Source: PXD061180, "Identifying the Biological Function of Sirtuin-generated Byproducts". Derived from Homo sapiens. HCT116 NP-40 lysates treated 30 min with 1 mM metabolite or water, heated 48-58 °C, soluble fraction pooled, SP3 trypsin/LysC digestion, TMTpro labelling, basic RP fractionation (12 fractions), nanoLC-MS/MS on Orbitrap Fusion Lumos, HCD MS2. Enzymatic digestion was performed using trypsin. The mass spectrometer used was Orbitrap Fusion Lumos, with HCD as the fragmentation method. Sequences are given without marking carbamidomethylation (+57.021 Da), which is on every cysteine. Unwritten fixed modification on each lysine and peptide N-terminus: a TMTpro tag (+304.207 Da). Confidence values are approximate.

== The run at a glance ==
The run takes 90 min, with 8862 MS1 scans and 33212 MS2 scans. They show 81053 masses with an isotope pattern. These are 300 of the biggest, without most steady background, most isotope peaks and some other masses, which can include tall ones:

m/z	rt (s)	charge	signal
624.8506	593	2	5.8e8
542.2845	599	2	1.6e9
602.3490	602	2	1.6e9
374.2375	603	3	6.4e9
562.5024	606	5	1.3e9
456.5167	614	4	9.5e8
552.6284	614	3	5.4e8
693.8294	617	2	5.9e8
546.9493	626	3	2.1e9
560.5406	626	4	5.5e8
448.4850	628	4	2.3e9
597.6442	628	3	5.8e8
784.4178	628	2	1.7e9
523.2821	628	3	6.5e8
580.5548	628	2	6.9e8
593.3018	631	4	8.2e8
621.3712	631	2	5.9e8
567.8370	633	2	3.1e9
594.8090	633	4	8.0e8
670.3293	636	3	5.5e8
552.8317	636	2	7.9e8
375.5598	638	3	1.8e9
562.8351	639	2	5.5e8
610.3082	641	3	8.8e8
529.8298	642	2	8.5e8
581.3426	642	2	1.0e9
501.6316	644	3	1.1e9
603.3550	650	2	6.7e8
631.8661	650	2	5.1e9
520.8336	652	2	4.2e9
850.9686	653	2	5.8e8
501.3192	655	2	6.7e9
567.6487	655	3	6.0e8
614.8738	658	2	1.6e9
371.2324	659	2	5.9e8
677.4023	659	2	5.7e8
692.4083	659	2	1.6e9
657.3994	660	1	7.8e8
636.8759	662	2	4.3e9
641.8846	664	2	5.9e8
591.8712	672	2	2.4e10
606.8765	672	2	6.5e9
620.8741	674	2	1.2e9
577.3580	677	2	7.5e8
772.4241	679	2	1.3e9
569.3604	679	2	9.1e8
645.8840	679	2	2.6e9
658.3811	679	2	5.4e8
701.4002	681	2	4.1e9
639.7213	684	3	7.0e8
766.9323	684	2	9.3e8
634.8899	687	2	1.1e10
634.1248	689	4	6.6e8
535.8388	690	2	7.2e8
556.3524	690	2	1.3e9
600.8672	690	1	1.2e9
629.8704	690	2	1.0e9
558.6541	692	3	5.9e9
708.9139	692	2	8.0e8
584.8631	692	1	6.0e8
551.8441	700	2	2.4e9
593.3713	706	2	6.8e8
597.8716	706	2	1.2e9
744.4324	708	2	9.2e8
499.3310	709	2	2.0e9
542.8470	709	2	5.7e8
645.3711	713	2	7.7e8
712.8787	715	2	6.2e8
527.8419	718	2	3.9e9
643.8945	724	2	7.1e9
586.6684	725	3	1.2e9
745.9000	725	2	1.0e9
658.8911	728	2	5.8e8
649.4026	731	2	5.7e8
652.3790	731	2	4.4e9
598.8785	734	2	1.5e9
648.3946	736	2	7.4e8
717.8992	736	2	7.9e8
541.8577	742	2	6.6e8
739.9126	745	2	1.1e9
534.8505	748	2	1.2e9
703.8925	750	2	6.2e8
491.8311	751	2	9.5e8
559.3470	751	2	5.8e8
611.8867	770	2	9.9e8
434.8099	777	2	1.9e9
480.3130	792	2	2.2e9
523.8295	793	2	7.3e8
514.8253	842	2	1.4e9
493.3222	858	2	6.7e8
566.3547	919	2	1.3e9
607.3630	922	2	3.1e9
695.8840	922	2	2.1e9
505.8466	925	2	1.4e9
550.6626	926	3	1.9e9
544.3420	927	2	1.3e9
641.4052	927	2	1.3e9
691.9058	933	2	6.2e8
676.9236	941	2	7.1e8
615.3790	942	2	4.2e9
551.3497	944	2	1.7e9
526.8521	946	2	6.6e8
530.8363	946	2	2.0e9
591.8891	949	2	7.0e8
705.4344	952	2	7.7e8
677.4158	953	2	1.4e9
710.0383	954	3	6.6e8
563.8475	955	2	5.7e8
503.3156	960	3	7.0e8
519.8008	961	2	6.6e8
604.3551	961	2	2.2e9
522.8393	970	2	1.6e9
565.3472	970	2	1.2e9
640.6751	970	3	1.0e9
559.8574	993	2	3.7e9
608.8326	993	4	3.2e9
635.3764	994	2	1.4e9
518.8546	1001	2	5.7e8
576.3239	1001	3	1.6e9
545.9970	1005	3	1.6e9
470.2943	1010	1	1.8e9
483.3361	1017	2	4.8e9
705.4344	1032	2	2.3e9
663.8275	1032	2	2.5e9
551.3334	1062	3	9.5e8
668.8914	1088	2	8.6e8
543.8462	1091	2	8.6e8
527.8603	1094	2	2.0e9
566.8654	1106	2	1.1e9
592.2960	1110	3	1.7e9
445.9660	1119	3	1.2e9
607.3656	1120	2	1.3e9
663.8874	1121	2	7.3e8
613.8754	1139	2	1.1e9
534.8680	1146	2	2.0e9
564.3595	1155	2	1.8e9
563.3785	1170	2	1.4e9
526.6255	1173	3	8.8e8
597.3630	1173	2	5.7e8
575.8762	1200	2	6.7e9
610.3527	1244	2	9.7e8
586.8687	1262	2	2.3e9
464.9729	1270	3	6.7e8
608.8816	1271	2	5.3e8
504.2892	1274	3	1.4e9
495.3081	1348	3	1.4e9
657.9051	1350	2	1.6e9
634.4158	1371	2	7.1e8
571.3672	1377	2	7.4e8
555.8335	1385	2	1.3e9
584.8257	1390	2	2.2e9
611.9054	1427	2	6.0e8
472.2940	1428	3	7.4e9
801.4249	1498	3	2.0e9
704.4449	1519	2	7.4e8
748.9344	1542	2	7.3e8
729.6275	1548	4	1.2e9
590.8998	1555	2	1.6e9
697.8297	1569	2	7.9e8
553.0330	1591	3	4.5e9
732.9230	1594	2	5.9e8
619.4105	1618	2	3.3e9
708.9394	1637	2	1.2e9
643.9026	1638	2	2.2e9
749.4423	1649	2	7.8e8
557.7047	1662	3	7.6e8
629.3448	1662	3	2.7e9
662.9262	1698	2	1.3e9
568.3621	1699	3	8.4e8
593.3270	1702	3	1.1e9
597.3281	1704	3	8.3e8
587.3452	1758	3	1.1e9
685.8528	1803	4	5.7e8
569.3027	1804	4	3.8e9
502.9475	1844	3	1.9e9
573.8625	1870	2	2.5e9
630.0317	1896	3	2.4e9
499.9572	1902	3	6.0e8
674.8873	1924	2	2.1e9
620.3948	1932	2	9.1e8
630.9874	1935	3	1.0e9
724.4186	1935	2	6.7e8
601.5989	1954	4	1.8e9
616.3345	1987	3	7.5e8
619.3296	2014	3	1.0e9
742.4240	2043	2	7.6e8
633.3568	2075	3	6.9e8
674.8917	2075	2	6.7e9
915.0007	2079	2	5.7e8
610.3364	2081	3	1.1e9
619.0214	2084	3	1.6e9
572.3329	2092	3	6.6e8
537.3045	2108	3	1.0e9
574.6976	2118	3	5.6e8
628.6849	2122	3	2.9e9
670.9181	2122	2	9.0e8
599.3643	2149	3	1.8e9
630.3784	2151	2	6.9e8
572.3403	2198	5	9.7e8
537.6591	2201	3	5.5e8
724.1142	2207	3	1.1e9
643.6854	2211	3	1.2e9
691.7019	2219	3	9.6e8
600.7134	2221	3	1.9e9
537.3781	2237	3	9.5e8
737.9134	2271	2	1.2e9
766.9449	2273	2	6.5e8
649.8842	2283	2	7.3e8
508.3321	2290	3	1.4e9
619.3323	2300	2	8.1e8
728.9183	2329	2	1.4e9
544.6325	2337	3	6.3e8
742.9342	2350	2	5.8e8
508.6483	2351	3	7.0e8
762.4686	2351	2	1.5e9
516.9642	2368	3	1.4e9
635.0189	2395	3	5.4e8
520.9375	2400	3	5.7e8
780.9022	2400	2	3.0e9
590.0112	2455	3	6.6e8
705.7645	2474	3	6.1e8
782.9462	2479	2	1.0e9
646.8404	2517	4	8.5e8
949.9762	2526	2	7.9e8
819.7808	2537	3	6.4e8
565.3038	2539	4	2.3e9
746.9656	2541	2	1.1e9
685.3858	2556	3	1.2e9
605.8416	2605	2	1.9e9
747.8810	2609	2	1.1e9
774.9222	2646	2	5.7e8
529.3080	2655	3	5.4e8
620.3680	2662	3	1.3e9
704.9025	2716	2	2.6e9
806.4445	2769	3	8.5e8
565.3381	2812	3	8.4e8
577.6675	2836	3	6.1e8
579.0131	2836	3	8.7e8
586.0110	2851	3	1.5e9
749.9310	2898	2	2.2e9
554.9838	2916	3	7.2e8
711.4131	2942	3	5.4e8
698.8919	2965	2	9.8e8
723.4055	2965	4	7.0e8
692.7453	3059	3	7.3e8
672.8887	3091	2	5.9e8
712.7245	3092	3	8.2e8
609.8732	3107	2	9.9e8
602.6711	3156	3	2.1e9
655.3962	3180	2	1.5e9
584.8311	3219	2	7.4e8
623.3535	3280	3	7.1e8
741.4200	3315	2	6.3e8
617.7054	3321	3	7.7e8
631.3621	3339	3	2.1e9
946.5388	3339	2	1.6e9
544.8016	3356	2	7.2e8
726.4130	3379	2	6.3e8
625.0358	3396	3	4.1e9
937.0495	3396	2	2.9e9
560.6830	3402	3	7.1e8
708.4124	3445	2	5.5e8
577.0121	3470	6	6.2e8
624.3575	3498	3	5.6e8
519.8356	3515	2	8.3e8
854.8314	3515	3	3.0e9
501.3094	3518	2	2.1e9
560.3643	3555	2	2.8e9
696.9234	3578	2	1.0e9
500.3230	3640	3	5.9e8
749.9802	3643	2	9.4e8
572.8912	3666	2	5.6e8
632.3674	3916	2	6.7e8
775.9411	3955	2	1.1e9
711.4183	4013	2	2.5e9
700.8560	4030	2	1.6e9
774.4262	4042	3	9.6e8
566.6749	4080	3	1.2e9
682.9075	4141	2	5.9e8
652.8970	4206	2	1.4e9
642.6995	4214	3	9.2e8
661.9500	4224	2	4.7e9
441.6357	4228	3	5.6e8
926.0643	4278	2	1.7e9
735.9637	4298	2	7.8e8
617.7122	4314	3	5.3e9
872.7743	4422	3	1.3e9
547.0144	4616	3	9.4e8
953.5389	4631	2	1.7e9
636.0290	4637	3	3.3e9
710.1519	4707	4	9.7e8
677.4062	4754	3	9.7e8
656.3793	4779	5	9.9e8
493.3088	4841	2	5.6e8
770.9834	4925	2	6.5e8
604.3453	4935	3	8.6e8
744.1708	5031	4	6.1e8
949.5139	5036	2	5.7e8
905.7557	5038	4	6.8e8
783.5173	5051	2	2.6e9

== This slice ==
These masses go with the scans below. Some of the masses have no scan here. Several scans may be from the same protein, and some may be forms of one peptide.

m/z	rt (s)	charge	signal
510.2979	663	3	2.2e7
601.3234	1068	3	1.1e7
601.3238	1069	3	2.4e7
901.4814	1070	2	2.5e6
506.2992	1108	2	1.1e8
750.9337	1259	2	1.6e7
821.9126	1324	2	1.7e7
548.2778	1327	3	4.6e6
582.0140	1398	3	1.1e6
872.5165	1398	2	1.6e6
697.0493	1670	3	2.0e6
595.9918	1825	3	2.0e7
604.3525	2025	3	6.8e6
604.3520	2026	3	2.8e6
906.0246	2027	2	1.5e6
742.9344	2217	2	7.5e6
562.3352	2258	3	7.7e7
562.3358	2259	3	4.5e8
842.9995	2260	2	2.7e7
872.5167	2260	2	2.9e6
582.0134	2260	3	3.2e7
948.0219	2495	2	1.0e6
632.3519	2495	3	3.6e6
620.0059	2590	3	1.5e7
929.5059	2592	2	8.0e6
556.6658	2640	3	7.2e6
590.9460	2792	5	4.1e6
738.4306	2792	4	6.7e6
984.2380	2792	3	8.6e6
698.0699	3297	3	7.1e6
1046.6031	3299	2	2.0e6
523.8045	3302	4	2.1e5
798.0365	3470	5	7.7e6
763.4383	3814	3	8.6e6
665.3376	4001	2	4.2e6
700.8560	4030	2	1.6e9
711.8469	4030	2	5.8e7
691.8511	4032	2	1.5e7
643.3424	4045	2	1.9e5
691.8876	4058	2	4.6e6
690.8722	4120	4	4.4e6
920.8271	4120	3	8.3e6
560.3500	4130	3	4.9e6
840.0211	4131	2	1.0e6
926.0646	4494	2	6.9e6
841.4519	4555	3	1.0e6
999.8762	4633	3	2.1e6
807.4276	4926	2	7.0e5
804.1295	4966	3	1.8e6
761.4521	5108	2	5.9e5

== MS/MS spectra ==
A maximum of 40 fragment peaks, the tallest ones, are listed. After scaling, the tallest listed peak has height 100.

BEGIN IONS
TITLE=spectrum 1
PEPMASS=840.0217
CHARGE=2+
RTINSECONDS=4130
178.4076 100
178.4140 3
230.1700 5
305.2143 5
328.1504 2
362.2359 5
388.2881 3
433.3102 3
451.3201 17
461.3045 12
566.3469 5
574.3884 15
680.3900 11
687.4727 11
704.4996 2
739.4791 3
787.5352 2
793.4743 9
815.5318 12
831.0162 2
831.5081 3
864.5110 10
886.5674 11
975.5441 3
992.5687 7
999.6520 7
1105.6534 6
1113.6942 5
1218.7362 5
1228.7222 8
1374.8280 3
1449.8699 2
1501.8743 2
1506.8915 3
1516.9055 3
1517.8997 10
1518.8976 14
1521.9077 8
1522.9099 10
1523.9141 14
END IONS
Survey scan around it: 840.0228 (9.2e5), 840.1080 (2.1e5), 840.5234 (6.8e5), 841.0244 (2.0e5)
Sequence: GVLLQALNDK
Reliability: secure
Could also be: none
Source protein: Kinesin-like protein KIF1B (KIF1B, O60333)
Annotation: 305.2143 [cleaved tag], 362.2359 [b1], 433.3102 [a2], 451.3201 [y1], 461.3045 [b2], 566.3469 [y2], 574.3884 [b3], 680.3900 [y3], 687.4727 [b4], 787.5352 [a5], 793.4743 [y4], 815.5318 [b5], 831.0162 [prec-H2O++], 831.5081 [prec-NH3++], 864.5110 [y5], 886.5674 [b6], 975.5441 [y6-NH3], 992.5687 [y6], 999.6520 [b7], 1105.6534 [y7], 1113.6942 [b8], 1218.7362 [y8], 1228.7222 [b9]

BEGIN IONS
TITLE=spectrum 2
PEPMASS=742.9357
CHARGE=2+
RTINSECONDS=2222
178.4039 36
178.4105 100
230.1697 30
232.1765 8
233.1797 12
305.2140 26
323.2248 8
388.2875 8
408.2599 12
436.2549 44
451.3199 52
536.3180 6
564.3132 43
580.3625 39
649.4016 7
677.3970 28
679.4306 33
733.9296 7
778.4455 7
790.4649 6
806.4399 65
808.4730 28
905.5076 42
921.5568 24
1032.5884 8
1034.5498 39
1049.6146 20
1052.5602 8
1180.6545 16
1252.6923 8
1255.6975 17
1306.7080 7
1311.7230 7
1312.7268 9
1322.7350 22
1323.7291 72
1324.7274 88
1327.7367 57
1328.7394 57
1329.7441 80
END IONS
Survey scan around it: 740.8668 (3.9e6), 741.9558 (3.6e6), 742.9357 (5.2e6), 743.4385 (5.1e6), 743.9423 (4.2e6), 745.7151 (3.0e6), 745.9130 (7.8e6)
Sequence: MQLEVEK
Reliability: secure
Could also be: none
Source protein: Myocardin-related transcription factor B (MRTFB, Q9ULH7)
Annotation: 305.2140 [cleaved tag], 408.2599 [a1], 436.2549 [b1], 451.3199 [y1], 536.3180 [a2], 564.3132 [b2], 580.3625 [y2], 649.4016 [a3], 677.3970 [b3], 679.4306 [y3], 733.9296 [prec-H2O++], 778.4455 [a4], 790.4649 [y4-H2O], 806.4399 [b4], 808.4730 [y4], 905.5076 [b5], 921.5568 [y5], 1032.5884 [y6-NH3], 1034.5498 [b6], 1049.6146 [y6]

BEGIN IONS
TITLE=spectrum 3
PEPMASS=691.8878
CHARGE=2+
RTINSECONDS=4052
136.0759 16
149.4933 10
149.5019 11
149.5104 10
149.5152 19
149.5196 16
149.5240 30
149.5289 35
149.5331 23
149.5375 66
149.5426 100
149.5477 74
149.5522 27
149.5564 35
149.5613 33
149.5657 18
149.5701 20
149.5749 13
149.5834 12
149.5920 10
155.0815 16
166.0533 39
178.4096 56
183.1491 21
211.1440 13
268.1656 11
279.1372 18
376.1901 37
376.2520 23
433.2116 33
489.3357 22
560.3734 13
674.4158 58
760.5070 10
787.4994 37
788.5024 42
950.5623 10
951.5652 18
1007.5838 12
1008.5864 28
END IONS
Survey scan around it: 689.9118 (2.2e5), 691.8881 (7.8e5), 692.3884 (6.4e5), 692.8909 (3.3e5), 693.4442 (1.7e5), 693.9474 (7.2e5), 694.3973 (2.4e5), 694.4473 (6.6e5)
Sequence: AIANLYGPLM(ox)
Reliability: secure
Could also be: none
Source protein: Ran GTPase-activating protein 1 (RANGAP1, P46060)
Annotation: 136.0759 [imm Y], 166.0533 [y1], 268.1656 [internal GPL], 279.1372 [y2], 376.1901 [y3], 376.2520 [b1], 433.2116 [y4], 489.3357 [b2], 560.3734 [b3], 674.4158 [b4], 787.4994 [b5], 950.5623 [b6], 1007.5838 [b7]

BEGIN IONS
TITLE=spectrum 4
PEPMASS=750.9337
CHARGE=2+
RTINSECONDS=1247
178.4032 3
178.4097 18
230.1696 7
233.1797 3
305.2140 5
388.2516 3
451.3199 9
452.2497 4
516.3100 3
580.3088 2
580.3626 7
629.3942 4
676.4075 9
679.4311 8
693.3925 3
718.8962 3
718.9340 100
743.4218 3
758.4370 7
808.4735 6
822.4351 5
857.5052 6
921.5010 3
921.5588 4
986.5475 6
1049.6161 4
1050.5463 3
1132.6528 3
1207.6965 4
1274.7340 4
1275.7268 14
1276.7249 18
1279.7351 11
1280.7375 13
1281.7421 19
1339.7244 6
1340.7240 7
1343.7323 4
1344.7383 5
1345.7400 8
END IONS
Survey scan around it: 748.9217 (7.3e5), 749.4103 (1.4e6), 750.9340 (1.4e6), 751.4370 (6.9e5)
Against scan 2, the neutral mass is about 16.00 Da heavier. Shared peaks include that scan's y1, y2, y3, y4, y5 and y6. Moved by the same mass: that scan's b1 to 452.2497, b2 to 580.3088, b3 to 693.3925, b4 to 822.4351, b5 to 921.5010.
Sequence: M(ox)QLEVEK
Reliability: secure
Could also be: none
Source protein: Myocardin-related transcription factor B (MRTFB, Q9ULH7)
Annotation: 305.2140 [cleaved tag], 451.3199 [y1], 452.2497 [b1], 516.3100 [y6-H2O++], 580.3088 [b2], 580.3626 [y2], 629.3942 [b3-CH4SO], 679.4311 [y3], 693.3925 [b3], 718.9340 [prec-CH4SO++], 758.4370 [b4-CH4SO], 808.4735 [y4], 822.4351 [b4], 857.5052 [b5-CH4SO], 921.5010 [b5], 921.5588 [y5], 986.5475 [b6-CH4SO], 1049.6161 [y6], 1050.5463 [b6]

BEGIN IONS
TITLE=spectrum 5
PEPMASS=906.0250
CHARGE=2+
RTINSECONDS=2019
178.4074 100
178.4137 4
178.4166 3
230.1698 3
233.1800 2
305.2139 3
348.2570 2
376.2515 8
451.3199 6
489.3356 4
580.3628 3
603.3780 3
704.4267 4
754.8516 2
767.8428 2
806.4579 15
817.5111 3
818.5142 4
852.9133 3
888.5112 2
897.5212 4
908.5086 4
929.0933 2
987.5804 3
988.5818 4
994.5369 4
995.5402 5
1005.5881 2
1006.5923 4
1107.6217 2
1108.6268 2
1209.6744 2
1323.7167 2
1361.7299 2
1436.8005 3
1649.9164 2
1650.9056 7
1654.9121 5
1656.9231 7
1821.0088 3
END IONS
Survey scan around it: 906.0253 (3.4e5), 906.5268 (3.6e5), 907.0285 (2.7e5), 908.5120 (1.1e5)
Sequence: ALNTLSTPEEK
Reliability: secure
Could also be: none
Source protein: Gamma-taxilin (TXLNG, Q9NUQ3) (or a close relative)
Annotation: 305.2139 [cleaved tag], 348.2570 [a1], 376.2515 [b1], 451.3199 [y1], 489.3356 [b2], 580.3628 [y2], 603.3780 [b3], 704.4267 [b4], 806.4579 [y4], 817.5111 [b5], 987.5804 [b7-H2O], 994.5369 [y6], 1005.5881 [b7], 1107.6217 [y7], 1108.6268 [y7 isotope]

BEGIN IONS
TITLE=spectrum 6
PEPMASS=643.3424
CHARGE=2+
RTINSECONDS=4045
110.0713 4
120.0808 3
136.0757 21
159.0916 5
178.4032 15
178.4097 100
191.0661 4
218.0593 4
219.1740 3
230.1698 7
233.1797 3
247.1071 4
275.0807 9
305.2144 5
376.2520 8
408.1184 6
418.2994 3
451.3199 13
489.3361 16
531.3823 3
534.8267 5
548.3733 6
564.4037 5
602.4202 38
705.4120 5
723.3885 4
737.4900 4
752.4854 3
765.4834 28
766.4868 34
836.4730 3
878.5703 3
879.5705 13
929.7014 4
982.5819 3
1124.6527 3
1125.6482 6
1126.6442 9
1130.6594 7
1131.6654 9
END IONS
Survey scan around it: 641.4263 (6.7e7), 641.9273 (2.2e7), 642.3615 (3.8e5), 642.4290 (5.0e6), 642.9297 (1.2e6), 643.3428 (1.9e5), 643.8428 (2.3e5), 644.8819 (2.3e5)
Sequence: ALLYLCGGD
Reliability: secure
Could also be: none
Source protein: Annexin A2 (ANXA2, P07355) (or a close relative)
Annotation: 136.0757 [imm Y], 191.0661 [y2], 275.0807 [internal CGG], 305.2144 [cleaved tag], 376.2520 [b1], 408.1184 [y4], 489.3361 [b2], 602.4202 [b3], 737.4900 [a4], 765.4834 [b4], 878.5703 [b5]

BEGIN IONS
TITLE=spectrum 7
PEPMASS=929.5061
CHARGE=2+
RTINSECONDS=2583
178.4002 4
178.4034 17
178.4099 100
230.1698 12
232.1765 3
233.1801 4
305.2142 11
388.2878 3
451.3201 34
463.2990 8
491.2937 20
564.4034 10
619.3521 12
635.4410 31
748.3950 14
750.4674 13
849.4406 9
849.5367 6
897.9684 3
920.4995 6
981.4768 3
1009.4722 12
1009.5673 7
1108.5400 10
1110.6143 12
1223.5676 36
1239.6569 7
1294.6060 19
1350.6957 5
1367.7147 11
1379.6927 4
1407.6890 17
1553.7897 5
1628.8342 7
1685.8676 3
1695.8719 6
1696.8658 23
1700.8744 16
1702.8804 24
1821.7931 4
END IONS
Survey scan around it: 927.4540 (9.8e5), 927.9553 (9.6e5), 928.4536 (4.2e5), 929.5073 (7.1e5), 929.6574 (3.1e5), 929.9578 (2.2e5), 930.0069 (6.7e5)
Sequence: WQETCVDAIK
Reliability: secure
Could also be: none
Source protein: BAR/IMD domain-containing adapter protein 2-like 1 (BAIAP2L1, Q9UHR4)
Annotation: 305.2142 [cleaved tag], 451.3201 [y1], 463.2990 [a1], 491.2937 [b1], 564.4034 [y2], 619.3521 [b2], 635.4410 [y3], 748.3950 [b3], 750.4674 [y4], 849.4406 [b4], 849.5367 [y5], 920.4995 [prec-H2O++], 981.4768 [a5], 1009.4722 [b5], 1009.5673 [y6], 1108.5400 [b6], 1110.6143 [y7], 1223.5676 [b7], 1239.6569 [y8], 1294.6060 [b8], 1350.6957 [y9-NH3], 1367.7147 [y9], 1379.6927 [a9], 1407.6890 [b9]

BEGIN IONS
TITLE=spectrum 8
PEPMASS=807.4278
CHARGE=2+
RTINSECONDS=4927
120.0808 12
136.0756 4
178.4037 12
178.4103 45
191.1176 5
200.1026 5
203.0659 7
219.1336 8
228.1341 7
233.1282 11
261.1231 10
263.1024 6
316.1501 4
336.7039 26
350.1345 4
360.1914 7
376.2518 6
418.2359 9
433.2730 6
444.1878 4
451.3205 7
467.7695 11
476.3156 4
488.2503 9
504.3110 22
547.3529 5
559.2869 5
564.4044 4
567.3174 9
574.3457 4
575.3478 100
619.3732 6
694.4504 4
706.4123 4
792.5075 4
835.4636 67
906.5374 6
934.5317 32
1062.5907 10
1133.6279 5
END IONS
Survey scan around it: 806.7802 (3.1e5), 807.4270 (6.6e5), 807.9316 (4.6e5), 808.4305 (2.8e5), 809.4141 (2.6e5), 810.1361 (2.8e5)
Sequence: AGAAPYVQAFDSL
Reliability: secure
Could also be: none
Source protein: Adenylyl cyclase-associated protein 1 (CAP1, Q01518)
Annotation: 120.0808 [imm F], 136.0756 [imm Y], 200.1026 [internal QA], 203.0659 [internal DS], 219.1336 [y2], 228.1341 [internal VQ], 233.1282 [internal PY-CO], 261.1231 [internal PY], 263.1024 [internal FD], 316.1501 [y3-H2O], 350.1345 [internal FDS], 360.1914 [internal PYV], 376.2518 [b1], 433.2730 [b2], 476.3156 [a3], 488.2503 [internal PYVQ], 504.3110 [b3], 547.3529 [a4], 559.2869 [internal PYVQA], 575.3478 [b4], 835.4636 [b6], 906.5374 [a7], 934.5317 [b7], 1062.5907 [b8], 1133.6279 [b9]

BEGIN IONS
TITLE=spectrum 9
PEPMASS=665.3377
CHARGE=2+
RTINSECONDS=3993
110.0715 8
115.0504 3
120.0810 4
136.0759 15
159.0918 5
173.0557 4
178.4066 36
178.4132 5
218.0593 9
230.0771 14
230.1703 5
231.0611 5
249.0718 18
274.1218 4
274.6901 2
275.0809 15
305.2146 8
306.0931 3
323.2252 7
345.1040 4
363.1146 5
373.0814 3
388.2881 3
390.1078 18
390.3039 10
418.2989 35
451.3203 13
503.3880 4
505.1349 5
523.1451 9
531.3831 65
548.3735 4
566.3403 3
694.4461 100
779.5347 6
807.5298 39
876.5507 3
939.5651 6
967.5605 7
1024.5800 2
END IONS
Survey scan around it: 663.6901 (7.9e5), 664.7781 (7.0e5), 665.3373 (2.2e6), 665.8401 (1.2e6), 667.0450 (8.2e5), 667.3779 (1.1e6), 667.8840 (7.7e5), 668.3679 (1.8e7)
Sequence: LLYLCGGDD
Reliability: secure
Could also be: none
Source protein: Annexin A2 (ANXA2, P07355) (or a close relative)
Annotation: 115.0504 [internal GG], 136.0759 [imm Y], 173.0557 [internal GD], 218.0593 [internal CG], 230.0771 [internal GGD], 231.0611 [y2-H2O], 249.0718 [y2], 274.1218 [internal LC], 275.0809 [internal CGG], 305.2146 [cleaved tag], 306.0931 [y3], 345.1040 [y4-H2O], 363.1146 [y4], 390.1078 [internal CGGD], 390.3039 [a1], 418.2989 [b1], 503.3880 [a2], 505.1349 [y5-H2O], 523.1451 [y5], 531.3831 [b2], 694.4461 [b3], 779.5347 [a4], 807.5298 [b4], 939.5651 [a5], 967.5605 [b5], 1024.5800 [b6]

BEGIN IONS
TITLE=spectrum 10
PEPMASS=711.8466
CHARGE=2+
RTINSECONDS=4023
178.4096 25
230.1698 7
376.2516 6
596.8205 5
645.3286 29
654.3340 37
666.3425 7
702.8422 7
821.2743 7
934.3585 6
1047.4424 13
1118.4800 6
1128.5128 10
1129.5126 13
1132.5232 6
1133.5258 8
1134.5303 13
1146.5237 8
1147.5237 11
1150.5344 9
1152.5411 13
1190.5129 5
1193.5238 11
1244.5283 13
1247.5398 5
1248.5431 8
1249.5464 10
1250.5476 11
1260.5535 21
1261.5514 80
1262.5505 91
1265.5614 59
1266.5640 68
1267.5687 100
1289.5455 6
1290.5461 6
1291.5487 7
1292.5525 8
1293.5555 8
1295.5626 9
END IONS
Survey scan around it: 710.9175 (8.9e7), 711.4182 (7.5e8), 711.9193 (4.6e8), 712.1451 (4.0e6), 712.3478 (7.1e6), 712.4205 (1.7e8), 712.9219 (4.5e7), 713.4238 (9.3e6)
Sequence: ALLYLCGGDD with a sodium ion in place of a proton (+21.982 Da) (unlocalised)
Reliability: uncertain
Could also be: none
Source protein: Annexin A2 (ANXA2, P07355) (or a close relative), if the peptide is right
Annotation: 376.2516 [b1], 702.8422 [prec-H2O++], 821.2743 [y7], 934.3585 [y8], 1047.4424 [y9]

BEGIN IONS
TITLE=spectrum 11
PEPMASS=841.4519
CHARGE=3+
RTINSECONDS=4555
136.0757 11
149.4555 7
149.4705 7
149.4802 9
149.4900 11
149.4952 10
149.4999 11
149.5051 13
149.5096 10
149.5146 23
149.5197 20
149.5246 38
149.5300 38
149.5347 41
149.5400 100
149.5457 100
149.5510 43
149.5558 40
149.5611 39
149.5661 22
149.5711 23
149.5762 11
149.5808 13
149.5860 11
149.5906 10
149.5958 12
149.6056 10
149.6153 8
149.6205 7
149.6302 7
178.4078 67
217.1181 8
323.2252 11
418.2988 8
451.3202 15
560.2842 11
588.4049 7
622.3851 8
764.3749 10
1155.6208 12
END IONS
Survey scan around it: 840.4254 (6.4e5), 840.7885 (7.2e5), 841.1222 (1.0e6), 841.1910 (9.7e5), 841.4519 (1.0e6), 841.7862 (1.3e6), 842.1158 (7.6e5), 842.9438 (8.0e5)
Sequence: LAVTSYTDIADLM(ox)DAGNK
Reliability: probable
Could also be: none
Source protein: Kinesin-like protein KIF1B (KIF1B, O60333)
Annotation: 136.0757 [imm Y], 418.2988 [b1], 451.3202 [y1], 588.4049 [b3], 622.3851 [y3], 1155.6208 [b8]

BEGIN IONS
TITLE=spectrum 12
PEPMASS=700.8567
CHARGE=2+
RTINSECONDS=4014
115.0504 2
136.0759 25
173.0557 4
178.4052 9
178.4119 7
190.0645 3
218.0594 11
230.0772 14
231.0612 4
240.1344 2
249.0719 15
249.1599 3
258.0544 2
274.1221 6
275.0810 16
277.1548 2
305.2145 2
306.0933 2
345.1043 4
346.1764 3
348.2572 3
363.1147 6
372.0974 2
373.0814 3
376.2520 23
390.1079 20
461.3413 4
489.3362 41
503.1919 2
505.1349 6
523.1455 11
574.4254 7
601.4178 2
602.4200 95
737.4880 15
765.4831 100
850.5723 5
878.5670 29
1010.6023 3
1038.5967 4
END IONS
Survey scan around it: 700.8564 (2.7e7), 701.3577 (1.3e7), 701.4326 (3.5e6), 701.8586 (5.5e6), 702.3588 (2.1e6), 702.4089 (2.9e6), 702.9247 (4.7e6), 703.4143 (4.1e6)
Compared with scan 9, this peptide measures about 71.04 Da heavier. Shared peaks include scan 9's y2, y3, y4 and y5. Shifted by that mass: scan 9's b1 to 489.3362 (b2 here), b2 to 602.4200 (b3 here), b3 to 765.4831 (b4 here), b4 to 878.5670 (b5 here), b5 to 1038.5967 (b6 here).
Sequence: ALLYLCGGDD
Reliability: secure
Could also be: none
Source protein: Annexin A2 (ANXA2, P07355) (or a close relative)
Annotation: 115.0504 [internal GG], 136.0759 [imm Y], 173.0557 [internal GD], 190.0645 [internal CG-CO], 218.0594 [internal CG], 230.0772 [internal GGD], 231.0612 [y2-H2O], 249.0719 [y2], 249.1599 [internal LY-CO], 274.1221 [internal LC], 275.0810 [internal CGG], 277.1548 [internal LY], 305.2145 [cleaved tag], 306.0933 [y3], 345.1043 [y4-H2O], 348.2572 [a1], 363.1147 [y4], 376.2520 [b1], 390.1079 [internal CGGD], 461.3413 [a2], 489.3362 [b2], 505.1349 [y5-H2O], 523.1455 [y5], 574.4254 [a3], 602.4200 [b3], 737.4880 [a4], 765.4831 [b4], 850.5723 [a5], 878.5670 [b5], 1010.6023 [a6], 1038.5967 [b6]

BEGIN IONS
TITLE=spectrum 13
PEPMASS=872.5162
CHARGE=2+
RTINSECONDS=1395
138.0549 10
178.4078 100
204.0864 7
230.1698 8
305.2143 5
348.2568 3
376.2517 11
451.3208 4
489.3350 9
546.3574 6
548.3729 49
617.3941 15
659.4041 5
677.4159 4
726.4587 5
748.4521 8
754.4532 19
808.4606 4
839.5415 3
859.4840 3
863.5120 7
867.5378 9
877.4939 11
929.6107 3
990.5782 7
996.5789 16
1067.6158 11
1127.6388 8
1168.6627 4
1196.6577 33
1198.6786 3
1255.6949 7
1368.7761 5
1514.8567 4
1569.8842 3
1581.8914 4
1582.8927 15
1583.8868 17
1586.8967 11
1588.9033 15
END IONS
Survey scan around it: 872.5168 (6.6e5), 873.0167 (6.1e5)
Sequence: ALGAHLEAEPK
Reliability: secure
Could also be: none
Source protein: Gamma-taxilin (TXLNG, Q9NUQ3)
Annotation: 305.2143 [cleaved tag], 348.2568 [a1], 376.2517 [b1], 451.3208 [y1], 489.3350 [b2], 546.3574 [b3], 548.3729 [y2], 617.3941 [b4], 659.4041 [y3-H2O], 677.4159 [y3], 726.4587 [a5], 748.4521 [y4], 754.4532 [b5], 839.5415 [a6], 859.4840 [y5-H2O], 863.5120 [prec-H2O++], 867.5378 [b6], 877.4939 [y5], 990.5782 [y6], 996.5789 [b7], 1067.6158 [b8], 1127.6388 [y7], 1168.6627 [a9], 1196.6577 [b9], 1198.6786 [y8], 1255.6949 [y9], 1368.7761 [y10]

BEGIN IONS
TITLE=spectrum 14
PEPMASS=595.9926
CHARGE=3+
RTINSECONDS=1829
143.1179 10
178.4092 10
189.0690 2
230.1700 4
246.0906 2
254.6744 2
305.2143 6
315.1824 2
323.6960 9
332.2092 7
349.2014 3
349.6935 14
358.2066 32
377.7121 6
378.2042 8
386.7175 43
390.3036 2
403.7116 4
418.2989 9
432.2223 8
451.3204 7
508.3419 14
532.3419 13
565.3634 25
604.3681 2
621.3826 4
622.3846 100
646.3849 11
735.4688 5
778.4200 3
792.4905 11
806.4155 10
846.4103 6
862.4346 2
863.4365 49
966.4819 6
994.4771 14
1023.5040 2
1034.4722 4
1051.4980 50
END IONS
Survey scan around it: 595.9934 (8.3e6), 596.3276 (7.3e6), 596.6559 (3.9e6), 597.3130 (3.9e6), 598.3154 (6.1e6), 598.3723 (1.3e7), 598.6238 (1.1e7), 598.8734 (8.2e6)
Sequence: LNNCGMGIGGGK
Reliability: secure
Could also be: none
Source protein: Ran GTPase-activating protein 1 (RANGAP1, P46060)
Annotation: 189.0690 [internal GM], 246.0906 [internal GMG], 254.6744 [y2++], 305.2143 [cleaved tag], 390.3036 [a1], 418.2989 [b1], 451.3204 [y1], 508.3419 [y2], 532.3419 [b2], 565.3634 [y3], 622.3846 [y4], 646.3849 [b3], 735.4688 [y5], 778.4200 [a4], 792.4905 [y6], 806.4155 [b4], 846.4103 [b5-NH3], 863.4365 [b5], 966.4819 [a6], 994.4771 [b6], 1023.5040 [a7], 1034.4722 [b7-NH3], 1051.4980 [b7]

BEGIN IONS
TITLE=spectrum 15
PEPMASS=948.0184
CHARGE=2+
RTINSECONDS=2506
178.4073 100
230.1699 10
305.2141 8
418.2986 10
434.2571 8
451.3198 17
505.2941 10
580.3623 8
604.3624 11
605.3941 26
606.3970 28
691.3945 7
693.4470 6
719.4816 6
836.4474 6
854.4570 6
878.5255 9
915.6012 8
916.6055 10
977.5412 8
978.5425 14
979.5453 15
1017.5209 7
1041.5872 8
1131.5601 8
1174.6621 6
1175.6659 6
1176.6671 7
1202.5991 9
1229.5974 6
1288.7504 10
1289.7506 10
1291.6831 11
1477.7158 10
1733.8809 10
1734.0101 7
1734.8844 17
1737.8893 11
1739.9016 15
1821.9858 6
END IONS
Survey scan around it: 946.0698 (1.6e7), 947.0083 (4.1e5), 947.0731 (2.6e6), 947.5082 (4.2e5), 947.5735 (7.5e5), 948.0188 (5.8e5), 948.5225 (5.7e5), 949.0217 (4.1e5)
Sequence: EAVSYYNALEK
Reliability: probable
Could also be: none
Source protein: Protein Spindly (SPDL1, Q96EA4)
Annotation: 305.2141 [cleaved tag], 434.2571 [b1], 451.3198 [y1], 505.2941 [b2], 580.3623 [y2], 604.3624 [b3], 691.3945 [b4], 693.4470 [y3], 836.4474 [b5-H2O], 854.4570 [b5], 878.5255 [y5], 1017.5209 [b6], 1041.5872 [y6], 1131.5601 [b7], 1202.5991 [b8], 1291.6831 [y8]

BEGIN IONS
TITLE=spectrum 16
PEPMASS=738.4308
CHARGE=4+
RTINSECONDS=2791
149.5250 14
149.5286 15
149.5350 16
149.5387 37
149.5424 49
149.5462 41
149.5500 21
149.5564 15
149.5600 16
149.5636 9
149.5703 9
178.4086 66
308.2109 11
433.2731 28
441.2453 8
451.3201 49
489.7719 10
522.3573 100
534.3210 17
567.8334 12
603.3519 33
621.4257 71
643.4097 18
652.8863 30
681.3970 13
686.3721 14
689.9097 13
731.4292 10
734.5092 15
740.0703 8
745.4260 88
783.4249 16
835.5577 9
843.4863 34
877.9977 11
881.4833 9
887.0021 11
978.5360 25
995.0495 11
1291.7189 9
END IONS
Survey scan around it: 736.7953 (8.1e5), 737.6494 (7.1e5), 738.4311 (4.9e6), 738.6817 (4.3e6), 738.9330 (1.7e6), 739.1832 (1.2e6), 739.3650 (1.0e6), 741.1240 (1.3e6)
Sequence: QPIPVASHAVGQPVSTGGQTLVAK
Reliability: secure
Could also be: none
Source protein: Myocardin-related transcription factor B (MRTFB, Q9ULH7)
Annotation: 433.2731 [b1], 451.3201 [y1], 522.3573 [y2], 567.8334 [b8++], 603.3519 [b9++], 621.4257 [y3], 643.4097 [b3], 652.8863 [b10++], 681.3970 [b11++], 731.4292 [y12++], 734.5092 [y4], 745.4260 [b12++], 835.5577 [y5], 843.4863 [b14++], 877.9977 [b15-H2O++], 887.0021 [b15++]

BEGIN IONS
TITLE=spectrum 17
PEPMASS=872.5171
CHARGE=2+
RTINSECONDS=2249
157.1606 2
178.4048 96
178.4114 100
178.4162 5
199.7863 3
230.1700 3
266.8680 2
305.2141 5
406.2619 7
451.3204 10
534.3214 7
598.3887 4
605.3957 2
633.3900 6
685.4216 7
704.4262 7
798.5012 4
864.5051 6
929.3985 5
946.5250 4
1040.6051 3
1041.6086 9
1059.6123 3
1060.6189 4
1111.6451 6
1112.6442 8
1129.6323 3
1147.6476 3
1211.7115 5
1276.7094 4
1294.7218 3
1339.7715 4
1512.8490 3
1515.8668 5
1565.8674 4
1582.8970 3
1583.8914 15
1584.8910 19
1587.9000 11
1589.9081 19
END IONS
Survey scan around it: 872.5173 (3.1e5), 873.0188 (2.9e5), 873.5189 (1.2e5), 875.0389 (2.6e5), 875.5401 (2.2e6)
Sequence: TQVAGGQLSFK
Reliability: secure
Could also be: none
Source protein: Ran GTPase-activating protein 1 (RANGAP1, P46060)
Annotation: 305.2141 [cleaved tag], 406.2619 [b1], 451.3204 [y1], 534.3214 [b2], 598.3887 [y2], 605.3957 [a3], 633.3900 [b3], 685.4216 [y3], 704.4262 [b4], 798.5012 [y4], 946.5250 [b7], 1040.6051 [y7], 1041.6086 [b8-H2O], 1059.6123 [b8], 1060.6189 [b8 isotope], 1111.6451 [y8], 1112.6442 [y8 isotope]

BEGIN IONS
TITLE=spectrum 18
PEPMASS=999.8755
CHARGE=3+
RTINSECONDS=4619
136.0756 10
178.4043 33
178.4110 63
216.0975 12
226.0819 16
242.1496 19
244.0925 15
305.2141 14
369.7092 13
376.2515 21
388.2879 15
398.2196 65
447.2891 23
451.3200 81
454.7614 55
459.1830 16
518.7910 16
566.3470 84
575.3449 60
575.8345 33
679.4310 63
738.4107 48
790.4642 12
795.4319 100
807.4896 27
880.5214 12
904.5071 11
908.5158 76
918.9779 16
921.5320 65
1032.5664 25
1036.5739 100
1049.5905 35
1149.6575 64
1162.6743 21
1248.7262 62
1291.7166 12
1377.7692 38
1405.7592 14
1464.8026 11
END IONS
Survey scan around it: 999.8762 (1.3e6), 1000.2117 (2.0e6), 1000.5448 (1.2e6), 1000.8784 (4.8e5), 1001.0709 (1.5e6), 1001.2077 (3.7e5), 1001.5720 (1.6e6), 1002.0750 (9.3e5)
Sequence: AAQYGLQLVESQNELQNQLDK
Reliability: secure
Could also be: none
Source protein: Protein Spindly (SPDL1, Q96EA4)
Annotation: 136.0756 [imm Y], 216.0975 [internal SQ], 226.0819 [internal NE-H2O], 242.1496 [internal LQ], 244.0925 [internal NE], 305.2141 [cleaved tag], 376.2515 [b1], 447.2891 [b2], 451.3200 [y1], 459.1830 [internal ESQN], 566.3470 [y2], 575.3449 [b3], 679.4310 [y3], 738.4107 [b4], 790.4642 [y4-NH3], 795.4319 [b5], 807.4896 [y4], 880.5214 [a6], 904.5071 [y5-NH3], 908.5158 [b6], 921.5320 [y5], 1032.5664 [y6-NH3], 1036.5739 [b7], 1049.5905 [y6], 1149.6575 [b8], 1162.6743 [y7], 1248.7262 [b9], 1291.7166 [y8], 1377.7692 [b10], 1405.7592 [y9], 1464.8026 [b11]

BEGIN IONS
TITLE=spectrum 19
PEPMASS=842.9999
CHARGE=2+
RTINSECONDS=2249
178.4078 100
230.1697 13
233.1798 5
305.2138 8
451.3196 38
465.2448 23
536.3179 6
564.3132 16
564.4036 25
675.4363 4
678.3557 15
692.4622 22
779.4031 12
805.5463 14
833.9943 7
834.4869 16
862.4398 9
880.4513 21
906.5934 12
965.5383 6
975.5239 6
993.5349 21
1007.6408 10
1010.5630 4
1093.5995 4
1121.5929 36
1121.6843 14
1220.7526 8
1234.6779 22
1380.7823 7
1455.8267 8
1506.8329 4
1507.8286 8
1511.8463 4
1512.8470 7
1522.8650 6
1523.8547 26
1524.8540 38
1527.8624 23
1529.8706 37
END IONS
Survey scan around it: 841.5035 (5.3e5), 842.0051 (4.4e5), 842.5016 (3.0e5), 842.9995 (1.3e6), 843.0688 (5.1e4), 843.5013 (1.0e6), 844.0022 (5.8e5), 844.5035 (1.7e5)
Sequence: CVNTTLQIK
Reliability: secure
Could also be: none
Source protein: Adenylyl cyclase-associated protein 1 (CAP1, Q01518)
Annotation: 305.2138 [cleaved tag], 451.3196 [y1], 465.2448 [b1], 536.3179 [a2], 564.3132 [b2], 564.4036 [y2], 675.4363 [y3-NH3], 678.3557 [b3], 692.4622 [y3], 779.4031 [b4], 805.5463 [y4], 833.9943 [prec-H2O++], 834.4869 [prec-NH3++], 862.4398 [b5-H2O], 880.4513 [b5], 906.5934 [y5], 965.5383 [a6], 975.5239 [b6-H2O], 993.5349 [b6], 1007.6408 [y6], 1093.5995 [a7], 1121.5929 [b7], 1121.6843 [y7], 1220.7526 [y8], 1234.6779 [b8]

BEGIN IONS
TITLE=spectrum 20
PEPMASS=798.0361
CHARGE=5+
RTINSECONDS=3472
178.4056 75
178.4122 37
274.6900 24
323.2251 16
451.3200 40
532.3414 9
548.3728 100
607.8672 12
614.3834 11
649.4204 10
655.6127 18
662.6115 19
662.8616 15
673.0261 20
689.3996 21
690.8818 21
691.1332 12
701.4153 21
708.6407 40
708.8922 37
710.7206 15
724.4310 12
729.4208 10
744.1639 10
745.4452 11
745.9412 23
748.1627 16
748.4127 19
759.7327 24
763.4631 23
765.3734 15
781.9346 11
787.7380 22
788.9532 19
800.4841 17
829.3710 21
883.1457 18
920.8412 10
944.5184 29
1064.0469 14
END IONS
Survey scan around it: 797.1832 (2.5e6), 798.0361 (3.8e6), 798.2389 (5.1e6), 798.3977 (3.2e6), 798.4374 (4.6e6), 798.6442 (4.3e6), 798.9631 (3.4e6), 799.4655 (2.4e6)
Sequence: not identified

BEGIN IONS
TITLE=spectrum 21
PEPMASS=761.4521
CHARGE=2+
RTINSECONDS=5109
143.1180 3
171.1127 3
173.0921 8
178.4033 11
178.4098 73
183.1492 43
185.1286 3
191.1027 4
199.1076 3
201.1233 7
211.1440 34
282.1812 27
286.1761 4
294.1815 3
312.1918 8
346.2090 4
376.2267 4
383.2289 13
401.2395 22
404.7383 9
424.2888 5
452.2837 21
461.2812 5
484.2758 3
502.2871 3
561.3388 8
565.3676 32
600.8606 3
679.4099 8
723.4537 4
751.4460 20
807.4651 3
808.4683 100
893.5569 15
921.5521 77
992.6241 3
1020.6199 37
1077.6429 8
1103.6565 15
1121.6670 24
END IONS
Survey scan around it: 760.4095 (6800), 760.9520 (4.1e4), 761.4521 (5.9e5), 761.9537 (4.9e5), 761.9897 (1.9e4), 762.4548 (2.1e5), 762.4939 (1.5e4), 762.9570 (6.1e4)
Sequence: FLWGIVTPLAT
Reliability: secure
Could also be: none
Source protein: Neutral amino acid transporter B(0) (SLC1A5, Q15758)
Annotation: 143.1180 [internal GI-CO], 171.1127 [internal GI], 173.0921 [y2-H2O], 183.1492 [internal PL-CO], 185.1286 [internal LA], 191.1027 [y2], 199.1076 [internal TP], 201.1233 [internal VT], 211.1440 [internal PL], 282.1812 [internal PLA], 286.1761 [y3-H2O], 294.1815 [internal TPL-H2O], 312.1918 [internal TPL], 383.2289 [y4-H2O], 401.2395 [y4], 424.2888 [a1], 452.2837 [b1], 484.2758 [y5-H2O], 502.2871 [y5], 565.3676 [b2], 723.4537 [a3], 751.4460 [b3], 808.4683 [b4], 893.5569 [a5], 921.5521 [b5], 992.6241 [a6], 1020.6199 [b6], 1103.6565 [b7-H2O], 1121.6670 [b7]

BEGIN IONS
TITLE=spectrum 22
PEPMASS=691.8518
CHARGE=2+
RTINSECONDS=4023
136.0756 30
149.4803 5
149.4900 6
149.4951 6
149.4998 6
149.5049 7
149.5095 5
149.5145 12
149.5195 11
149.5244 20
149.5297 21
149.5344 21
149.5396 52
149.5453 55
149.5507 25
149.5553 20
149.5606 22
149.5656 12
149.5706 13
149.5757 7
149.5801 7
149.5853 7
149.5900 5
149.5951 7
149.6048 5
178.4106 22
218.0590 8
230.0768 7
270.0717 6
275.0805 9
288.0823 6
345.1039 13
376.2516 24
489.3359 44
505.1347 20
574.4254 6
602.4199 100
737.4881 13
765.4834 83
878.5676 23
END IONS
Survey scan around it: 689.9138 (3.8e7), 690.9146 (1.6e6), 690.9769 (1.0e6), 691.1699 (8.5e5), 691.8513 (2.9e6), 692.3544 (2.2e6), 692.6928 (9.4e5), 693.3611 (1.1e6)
Sequence: ALLYLCGGD(-h2o)D
Reliability: uncertain
Could also be: ALLYLCGGDD(-h2o) [uncertain]
Source protein: Annexin A2 (ANXA2, P07355) (or a close relative)
Annotation under the best match: 136.0756 [imm Y], 218.0590 [internal CG], 270.0717 [y3-H2O], 275.0805 [internal CGG], 288.0823 [y3], 345.1039 [y4], 376.2516 [b1], 489.3359 [b2], 505.1347 [y5], 574.4254 [a3], 602.4199 [b3], 737.4881 [a4], 765.4834 [b4], 878.5676 [b5]

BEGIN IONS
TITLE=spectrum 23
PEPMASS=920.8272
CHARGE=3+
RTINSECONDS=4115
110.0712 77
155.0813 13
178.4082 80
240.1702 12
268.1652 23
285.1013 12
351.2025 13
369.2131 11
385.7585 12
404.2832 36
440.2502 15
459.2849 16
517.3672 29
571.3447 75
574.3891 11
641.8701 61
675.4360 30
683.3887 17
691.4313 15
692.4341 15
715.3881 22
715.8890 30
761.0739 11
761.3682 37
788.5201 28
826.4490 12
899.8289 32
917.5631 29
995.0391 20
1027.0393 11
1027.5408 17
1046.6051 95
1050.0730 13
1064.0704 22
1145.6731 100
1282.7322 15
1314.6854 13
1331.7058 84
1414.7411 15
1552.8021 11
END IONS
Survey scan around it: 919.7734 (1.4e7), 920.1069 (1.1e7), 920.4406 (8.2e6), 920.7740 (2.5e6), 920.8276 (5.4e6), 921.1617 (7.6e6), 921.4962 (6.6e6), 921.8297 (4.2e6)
Sequence: VIGTLEEVHM(ox)PQNGINHPGITAL
Reliability: secure
Could also be: none
Source protein: Ran GTPase-activating protein 1 (RANGAP1, P46060)
Annotation: 110.0712 [imm H], 155.0813 [internal PG], 268.1652 [internal PGI], 285.1013 [internal HM(ox)], 369.2131 [internal PGIT], 404.2832 [b1], 440.2502 [internal PGITA], 517.3672 [b2], 571.3447 [y6], 574.3891 [b3], 641.8701 [b9++], 675.4360 [b4], 715.3881 [b10++], 715.8890 [b10++ isotope], 788.5201 [b5], 917.5631 [b6], 1027.0393 [b16++], 1027.5408 [b16++ isotope], 1046.6051 [b7], 1145.6731 [b8], 1282.7322 [b9], 1314.6854 [y13-NH3], 1331.7058 [y13], 1414.7411 [y14-CH4SO]

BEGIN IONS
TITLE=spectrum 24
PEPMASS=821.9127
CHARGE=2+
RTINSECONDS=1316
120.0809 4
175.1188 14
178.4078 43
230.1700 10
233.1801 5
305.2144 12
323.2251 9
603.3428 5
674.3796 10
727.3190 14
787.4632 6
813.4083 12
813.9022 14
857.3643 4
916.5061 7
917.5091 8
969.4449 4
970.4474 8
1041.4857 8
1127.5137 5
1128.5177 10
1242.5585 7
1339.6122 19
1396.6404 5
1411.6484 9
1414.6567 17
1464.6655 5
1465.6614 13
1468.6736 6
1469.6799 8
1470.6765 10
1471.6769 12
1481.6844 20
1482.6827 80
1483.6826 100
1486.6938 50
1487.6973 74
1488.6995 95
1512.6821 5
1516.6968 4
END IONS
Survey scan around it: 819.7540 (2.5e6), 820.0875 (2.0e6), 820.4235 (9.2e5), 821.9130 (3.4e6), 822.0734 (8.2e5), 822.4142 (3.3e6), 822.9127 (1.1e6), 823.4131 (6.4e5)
Sequence: PNSALESCSFAR
Reliability: probable
Could also be: none
Source protein: Ran GTPase-activating protein 1 (RANGAP1, P46060)
Annotation: 120.0809 [imm F], 175.1188 [y1], 305.2144 [cleaved tag], 603.3428 [b3], 674.3796 [b4], 727.3190 [y6], 787.4632 [b5], 916.5061 [b6], 917.5091 [b6 isotope], 969.4449 [y8], 1127.5137 [y10]

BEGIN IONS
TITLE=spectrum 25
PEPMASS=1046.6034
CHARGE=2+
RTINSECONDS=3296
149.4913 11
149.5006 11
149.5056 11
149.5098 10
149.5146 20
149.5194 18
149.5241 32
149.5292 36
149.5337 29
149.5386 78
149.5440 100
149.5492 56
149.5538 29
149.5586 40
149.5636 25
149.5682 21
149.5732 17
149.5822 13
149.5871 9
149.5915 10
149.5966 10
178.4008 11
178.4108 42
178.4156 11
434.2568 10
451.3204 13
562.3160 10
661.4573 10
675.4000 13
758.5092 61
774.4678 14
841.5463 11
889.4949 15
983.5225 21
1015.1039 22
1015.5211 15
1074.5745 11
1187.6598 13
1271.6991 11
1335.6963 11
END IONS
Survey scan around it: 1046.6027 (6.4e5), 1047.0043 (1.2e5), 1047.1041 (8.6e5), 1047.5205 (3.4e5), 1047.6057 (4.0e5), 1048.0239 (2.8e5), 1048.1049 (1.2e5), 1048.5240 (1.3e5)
Sequence: EQLVDQGIM(ox)PPLK
Reliability: secure
Could also be: none
Source protein: Myocardin-related transcription factor B (MRTFB, Q9ULH7)
Annotation: 434.2568 [b1], 451.3204 [y1], 562.3160 [b2], 661.4573 [y3], 675.4000 [b3], 758.5092 [y4], 774.4678 [b4], 841.5463 [y5-CH4SO], 889.4949 [b5], 1074.5745 [b7], 1187.6598 [b8]

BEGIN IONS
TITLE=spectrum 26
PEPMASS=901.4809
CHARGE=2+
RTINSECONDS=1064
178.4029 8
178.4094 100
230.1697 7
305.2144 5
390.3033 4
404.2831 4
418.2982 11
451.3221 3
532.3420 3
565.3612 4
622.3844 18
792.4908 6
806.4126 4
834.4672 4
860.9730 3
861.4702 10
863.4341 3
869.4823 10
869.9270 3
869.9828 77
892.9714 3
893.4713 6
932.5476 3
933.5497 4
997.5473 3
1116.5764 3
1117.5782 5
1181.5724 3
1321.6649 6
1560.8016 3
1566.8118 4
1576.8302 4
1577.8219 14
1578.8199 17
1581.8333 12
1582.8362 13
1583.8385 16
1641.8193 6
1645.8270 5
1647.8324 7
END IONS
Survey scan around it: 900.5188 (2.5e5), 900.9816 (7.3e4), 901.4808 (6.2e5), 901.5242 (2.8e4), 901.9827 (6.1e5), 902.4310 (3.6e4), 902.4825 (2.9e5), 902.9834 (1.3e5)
Against scan 14, the neutral mass is about 15.99 Da heavier. The peaks in common include that scan's b1, b2, b4, b5, y1, y3, y4 and y6.
Sequence: LNNCGM(ox)GIGGGK
Reliability: probable
Could also be: none
Source protein: Ran GTPase-activating protein 1 (RANGAP1, P46060)
Annotation: 305.2144 [cleaved tag], 390.3033 [a1], 418.2982 [b1], 451.3221 [y1], 532.3420 [b2], 565.3612 [y3], 622.3844 [y4], 792.4908 [y6], 806.4126 [b4], 863.4341 [b5], 869.4823 [prec-CH4SO++], 892.9714 [prec-NH3++], 893.4713 [prec-NH3++ isotope], 932.5476 [y8-CH4SO], 1116.5764 [b8-CH4SO]

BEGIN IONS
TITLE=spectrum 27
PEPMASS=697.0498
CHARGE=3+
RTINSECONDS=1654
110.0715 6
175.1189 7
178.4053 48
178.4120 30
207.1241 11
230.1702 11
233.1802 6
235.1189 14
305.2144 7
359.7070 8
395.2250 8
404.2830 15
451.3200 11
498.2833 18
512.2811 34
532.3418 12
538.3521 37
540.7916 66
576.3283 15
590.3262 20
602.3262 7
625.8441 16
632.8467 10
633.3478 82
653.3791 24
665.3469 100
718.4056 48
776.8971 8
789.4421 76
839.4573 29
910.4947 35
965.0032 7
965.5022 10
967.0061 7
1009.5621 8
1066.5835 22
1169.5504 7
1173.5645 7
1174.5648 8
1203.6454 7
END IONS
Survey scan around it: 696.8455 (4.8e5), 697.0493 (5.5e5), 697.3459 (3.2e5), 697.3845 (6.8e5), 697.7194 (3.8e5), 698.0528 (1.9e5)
Sequence: VQADAPHGVAWDSK
Reliability: secure
Could also be: none
Source protein: Ubiquitin carboxyl-terminal hydrolase 7 (USP7, Q93009)
Annotation: 110.0715 [imm H], 207.1241 [internal PH-CO], 235.1189 [internal PH], 305.2144 [cleaved tag], 404.2830 [b1], 451.3200 [y1], 512.2811 [b7++], 532.3418 [b2], 538.3521 [y2], 540.7916 [b8++], 590.3262 [b9++], 602.3262 [y8++], 625.8441 [b10++], 653.3791 [y3], 718.4056 [b4], 789.4421 [b5], 839.4573 [y4], 910.4947 [y5], 1009.5621 [y6], 1066.5835 [y7], 1203.6454 [y8]

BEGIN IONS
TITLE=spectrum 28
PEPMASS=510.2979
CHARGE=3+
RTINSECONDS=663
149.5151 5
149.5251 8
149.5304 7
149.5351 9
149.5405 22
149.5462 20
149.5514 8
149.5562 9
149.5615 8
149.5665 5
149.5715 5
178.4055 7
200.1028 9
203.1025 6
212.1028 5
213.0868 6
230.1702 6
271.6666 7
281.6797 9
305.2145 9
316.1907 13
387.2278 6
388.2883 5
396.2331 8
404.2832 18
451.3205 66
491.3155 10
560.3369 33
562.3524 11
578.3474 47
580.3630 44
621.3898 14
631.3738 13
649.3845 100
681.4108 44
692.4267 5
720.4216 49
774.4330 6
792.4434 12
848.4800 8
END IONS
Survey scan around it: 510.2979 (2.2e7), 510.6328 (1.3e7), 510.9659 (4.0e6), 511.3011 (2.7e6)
Sequence: VSSAAQTEK
Reliability: secure
Could also be: none
Source protein: Glutaryl-CoA dehydrogenase, mitochondrial (GCDH, Q92947)
Annotation: 200.1028 [internal AQ], 281.6797 [y2-H2O++], 305.2145 [cleaved tag], 396.2331 [y4-H2O++], 404.2832 [b1], 451.3205 [y1], 491.3155 [b2], 560.3369 [b3-H2O], 562.3524 [y2-H2O], 578.3474 [b3], 580.3630 [y2], 621.3898 [a4], 631.3738 [b4-H2O], 649.3845 [b4], 681.4108 [y3], 692.4267 [a5], 720.4216 [b5], 792.4434 [y4-NH3], 848.4800 [b6]

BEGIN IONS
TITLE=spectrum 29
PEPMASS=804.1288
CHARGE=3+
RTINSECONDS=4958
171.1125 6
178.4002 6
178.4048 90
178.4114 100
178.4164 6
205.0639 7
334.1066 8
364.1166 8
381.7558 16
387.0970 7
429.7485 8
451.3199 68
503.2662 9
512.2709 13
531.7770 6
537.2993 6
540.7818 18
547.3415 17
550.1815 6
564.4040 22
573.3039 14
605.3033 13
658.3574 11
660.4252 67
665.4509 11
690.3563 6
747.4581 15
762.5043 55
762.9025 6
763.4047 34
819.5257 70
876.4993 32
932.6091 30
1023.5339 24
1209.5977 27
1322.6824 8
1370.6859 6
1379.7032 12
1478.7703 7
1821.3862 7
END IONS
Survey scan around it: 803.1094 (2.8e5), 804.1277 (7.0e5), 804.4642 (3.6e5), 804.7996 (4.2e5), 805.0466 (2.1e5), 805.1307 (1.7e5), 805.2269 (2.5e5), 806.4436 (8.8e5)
Sequence: EIISEM(ox)GELGVLGPTIK
Reliability: secure
Could also be: none
Source protein: Glutaryl-CoA dehydrogenase, mitochondrial (GCDH, Q92947)
Annotation: 171.1125 [internal LG], 205.0639 [internal M(ox)G], 334.1066 [internal EM(ox)G], 364.1166 [internal SEM(ox)], 381.7558 [y4++], 451.3199 [y1], 547.3415 [b2], 564.4040 [y2], 660.4252 [b3], 665.4509 [y3], 747.4581 [b4], 762.5043 [y4], 819.5257 [y5], 876.4993 [b5], 932.6091 [y6], 1023.5339 [b6], 1209.5977 [b8], 1322.6824 [b9], 1379.7032 [b10], 1478.7703 [b11]

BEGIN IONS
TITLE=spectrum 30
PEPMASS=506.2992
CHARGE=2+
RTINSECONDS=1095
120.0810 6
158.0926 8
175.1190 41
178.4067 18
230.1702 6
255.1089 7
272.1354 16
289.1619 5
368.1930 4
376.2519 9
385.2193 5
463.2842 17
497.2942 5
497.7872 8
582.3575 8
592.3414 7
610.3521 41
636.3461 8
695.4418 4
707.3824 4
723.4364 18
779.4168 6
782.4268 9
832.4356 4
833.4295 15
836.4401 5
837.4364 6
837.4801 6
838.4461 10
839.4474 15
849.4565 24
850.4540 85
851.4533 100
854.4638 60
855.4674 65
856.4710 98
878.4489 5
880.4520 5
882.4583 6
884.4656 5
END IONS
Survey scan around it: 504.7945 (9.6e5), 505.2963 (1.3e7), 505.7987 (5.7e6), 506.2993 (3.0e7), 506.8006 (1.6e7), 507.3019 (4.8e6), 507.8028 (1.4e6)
Sequence: ASFLGGR
Reliability: probable
Could also be: none
Source protein: Protein ABHD15 (ABHD15, Q6UXT9)
Annotation: 120.0810 [imm F], 158.0926 [y1-NH3], 175.1190 [y1], 272.1354 [y3-NH3], 289.1619 [y3], 376.2519 [b1], 385.2193 [y4-NH3], 463.2842 [b2], 497.2942 [prec-H2O++], 497.7872 [prec-NH3++], 582.3575 [a3], 592.3414 [b3-H2O], 610.3521 [b3], 636.3461 [y6], 695.4418 [a4], 723.4364 [b4], 837.4801 [b6]

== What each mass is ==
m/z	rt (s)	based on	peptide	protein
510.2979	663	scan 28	VSSAAQTEK	GCDH
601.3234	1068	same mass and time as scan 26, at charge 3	LNNCGM(ox)GIGGGK	RANGAP1
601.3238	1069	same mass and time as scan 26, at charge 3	LNNCGM(ox)GIGGGK	RANGAP1
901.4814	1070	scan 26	LNNCGM(ox)GIGGGK	RANGAP1
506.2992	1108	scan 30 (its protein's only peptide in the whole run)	ASFLGGR	ABHD15 (rests on one peptide)
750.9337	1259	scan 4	M(ox)QLEVEK	MRTFB
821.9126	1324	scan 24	PNSALESCSFAR	RANGAP1
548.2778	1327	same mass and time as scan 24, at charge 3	PNSALESCSFAR	RANGAP1
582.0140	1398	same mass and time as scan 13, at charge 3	ALGAHLEAEPK	TXLNG
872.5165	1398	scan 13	ALGAHLEAEPK	TXLNG
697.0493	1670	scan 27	VQADAPHGVAWDSK	USP7
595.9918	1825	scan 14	LNNCGMGIGGGK	RANGAP1
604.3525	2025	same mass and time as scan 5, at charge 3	ALNTLSTPEEK	TXLNG (or a close relative)
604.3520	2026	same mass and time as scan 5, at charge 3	ALNTLSTPEEK	TXLNG (or a close relative)
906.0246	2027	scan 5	ALNTLSTPEEK	TXLNG (or a close relative)
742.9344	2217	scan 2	MQLEVEK	MRTFB
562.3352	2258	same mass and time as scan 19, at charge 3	CVNTTLQIK	CAP1
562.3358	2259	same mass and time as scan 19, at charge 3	CVNTTLQIK	CAP1
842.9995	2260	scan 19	CVNTTLQIK	CAP1
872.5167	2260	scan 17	TQVAGGQLSFK	RANGAP1
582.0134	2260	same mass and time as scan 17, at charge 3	TQVAGGQLSFK	RANGAP1
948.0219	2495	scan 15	EAVSYYNALEK	SPDL1
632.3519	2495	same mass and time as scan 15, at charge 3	EAVSYYNALEK	SPDL1
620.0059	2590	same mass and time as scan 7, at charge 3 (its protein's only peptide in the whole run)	WQETCVDAIK	BAIAP2L1 (rests on one peptide)
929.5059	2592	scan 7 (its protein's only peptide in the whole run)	WQETCVDAIK	BAIAP2L1 (rests on one peptide)
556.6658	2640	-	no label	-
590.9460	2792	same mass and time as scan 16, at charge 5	QPIPVASHAVGQPVSTGGQTLVAK	MRTFB
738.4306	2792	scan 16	QPIPVASHAVGQPVSTGGQTLVAK	MRTFB
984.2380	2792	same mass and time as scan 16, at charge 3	QPIPVASHAVGQPVSTGGQTLVAK	MRTFB
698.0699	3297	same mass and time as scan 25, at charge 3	EQLVDQGIM(ox)PPLK	MRTFB
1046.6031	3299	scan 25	EQLVDQGIM(ox)PPLK	MRTFB
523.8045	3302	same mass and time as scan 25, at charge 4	EQLVDQGIM(ox)PPLK	MRTFB
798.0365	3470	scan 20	no label	-
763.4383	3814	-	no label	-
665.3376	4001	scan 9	LLYLCGGDD	ANXA2 (or a close relative)
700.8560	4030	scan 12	ALLYLCGGDD	ANXA2 (or a close relative)
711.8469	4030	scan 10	ALLYLCGGDD with a sodium ion in place of a proton (+21.982 Da); the site is not settled (only a guess)	ANXA2 (or a close relative), if the peptide is right
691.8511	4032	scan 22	ALLYLCGGD(-h2o)D (site uncertain)	ANXA2 (or a close relative)
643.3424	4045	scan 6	ALLYLCGGD	ANXA2 (or a close relative)
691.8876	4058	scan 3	AIANLYGPLM(ox)	RANGAP1
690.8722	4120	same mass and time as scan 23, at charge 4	VIGTLEEVHM(ox)PQNGINHPGITAL	RANGAP1
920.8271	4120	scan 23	VIGTLEEVHM(ox)PQNGINHPGITAL	RANGAP1
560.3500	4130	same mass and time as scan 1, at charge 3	GVLLQALNDK	KIF1B
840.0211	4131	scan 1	GVLLQALNDK	KIF1B
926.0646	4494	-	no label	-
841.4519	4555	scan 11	LAVTSYTDIADLM(ox)DAGNK	KIF1B
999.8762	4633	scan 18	AAQYGLQLVESQNELQNQLDK	SPDL1
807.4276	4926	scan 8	AGAAPYVQAFDSL	CAP1
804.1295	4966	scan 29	EIISEM(ox)GELGVLGPTIK	GCDH
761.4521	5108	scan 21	FLWGIVTPLAT	SLC1A5

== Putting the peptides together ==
- Scans 1 and 11: 2 peptides of Kinesin-like protein KIF1B (KIF1B, O60333). These scans cover residues 184-201 and 1776-1785 of its 1816 residues.
- Scans 2, 4, 16 and 25: 3 peptides of Myocardin-related transcription factor B (MRTFB, Q9ULH7). These scans cover residues 53-65, 589-595 and 641-664 of its 1088 residues.
- Scans 3, 14, 17, 23, 24 and 26: 5 peptides of Ran GTPase-activating protein 1 (RANGAP1, P46060). These scans cover residues 16-26, 149-160, 206-228, 531-540 and 566-577 of its 587 residues.
- Scans 5 and 13: 2 peptides of Gamma-taxilin (TXLNG, Q9NUQ3). These scans cover residues 145-155 and 496-506 of its 528 residues. 1 of the peptides could also come from a close relative.
- Scans 6, 9, 12 and 22: 3 peptides of Annexin A2 (ANXA2, P07355). These scans cover residues 330-339 of its 339 residues. Each could also come from a close relative. Scan 10 may belong here too.
- Scans 8 and 19: 2 peptides of Adenylyl cyclase-associated protein 1 (CAP1, Q01518). These scans cover residues 38-50 and 356-364 of its 475 residues.
- Scans 15 and 18: 2 peptides of Protein Spindly (SPDL1, Q96EA4). These scans cover residues 23-43 and 218-228 of its 605 residues.
- Scans 28 and 29: 2 peptides of Glutaryl-CoA dehydrogenase, mitochondrial (GCDH, Q92947). These scans cover residues 24-32 and 95-111 of its 438 residues.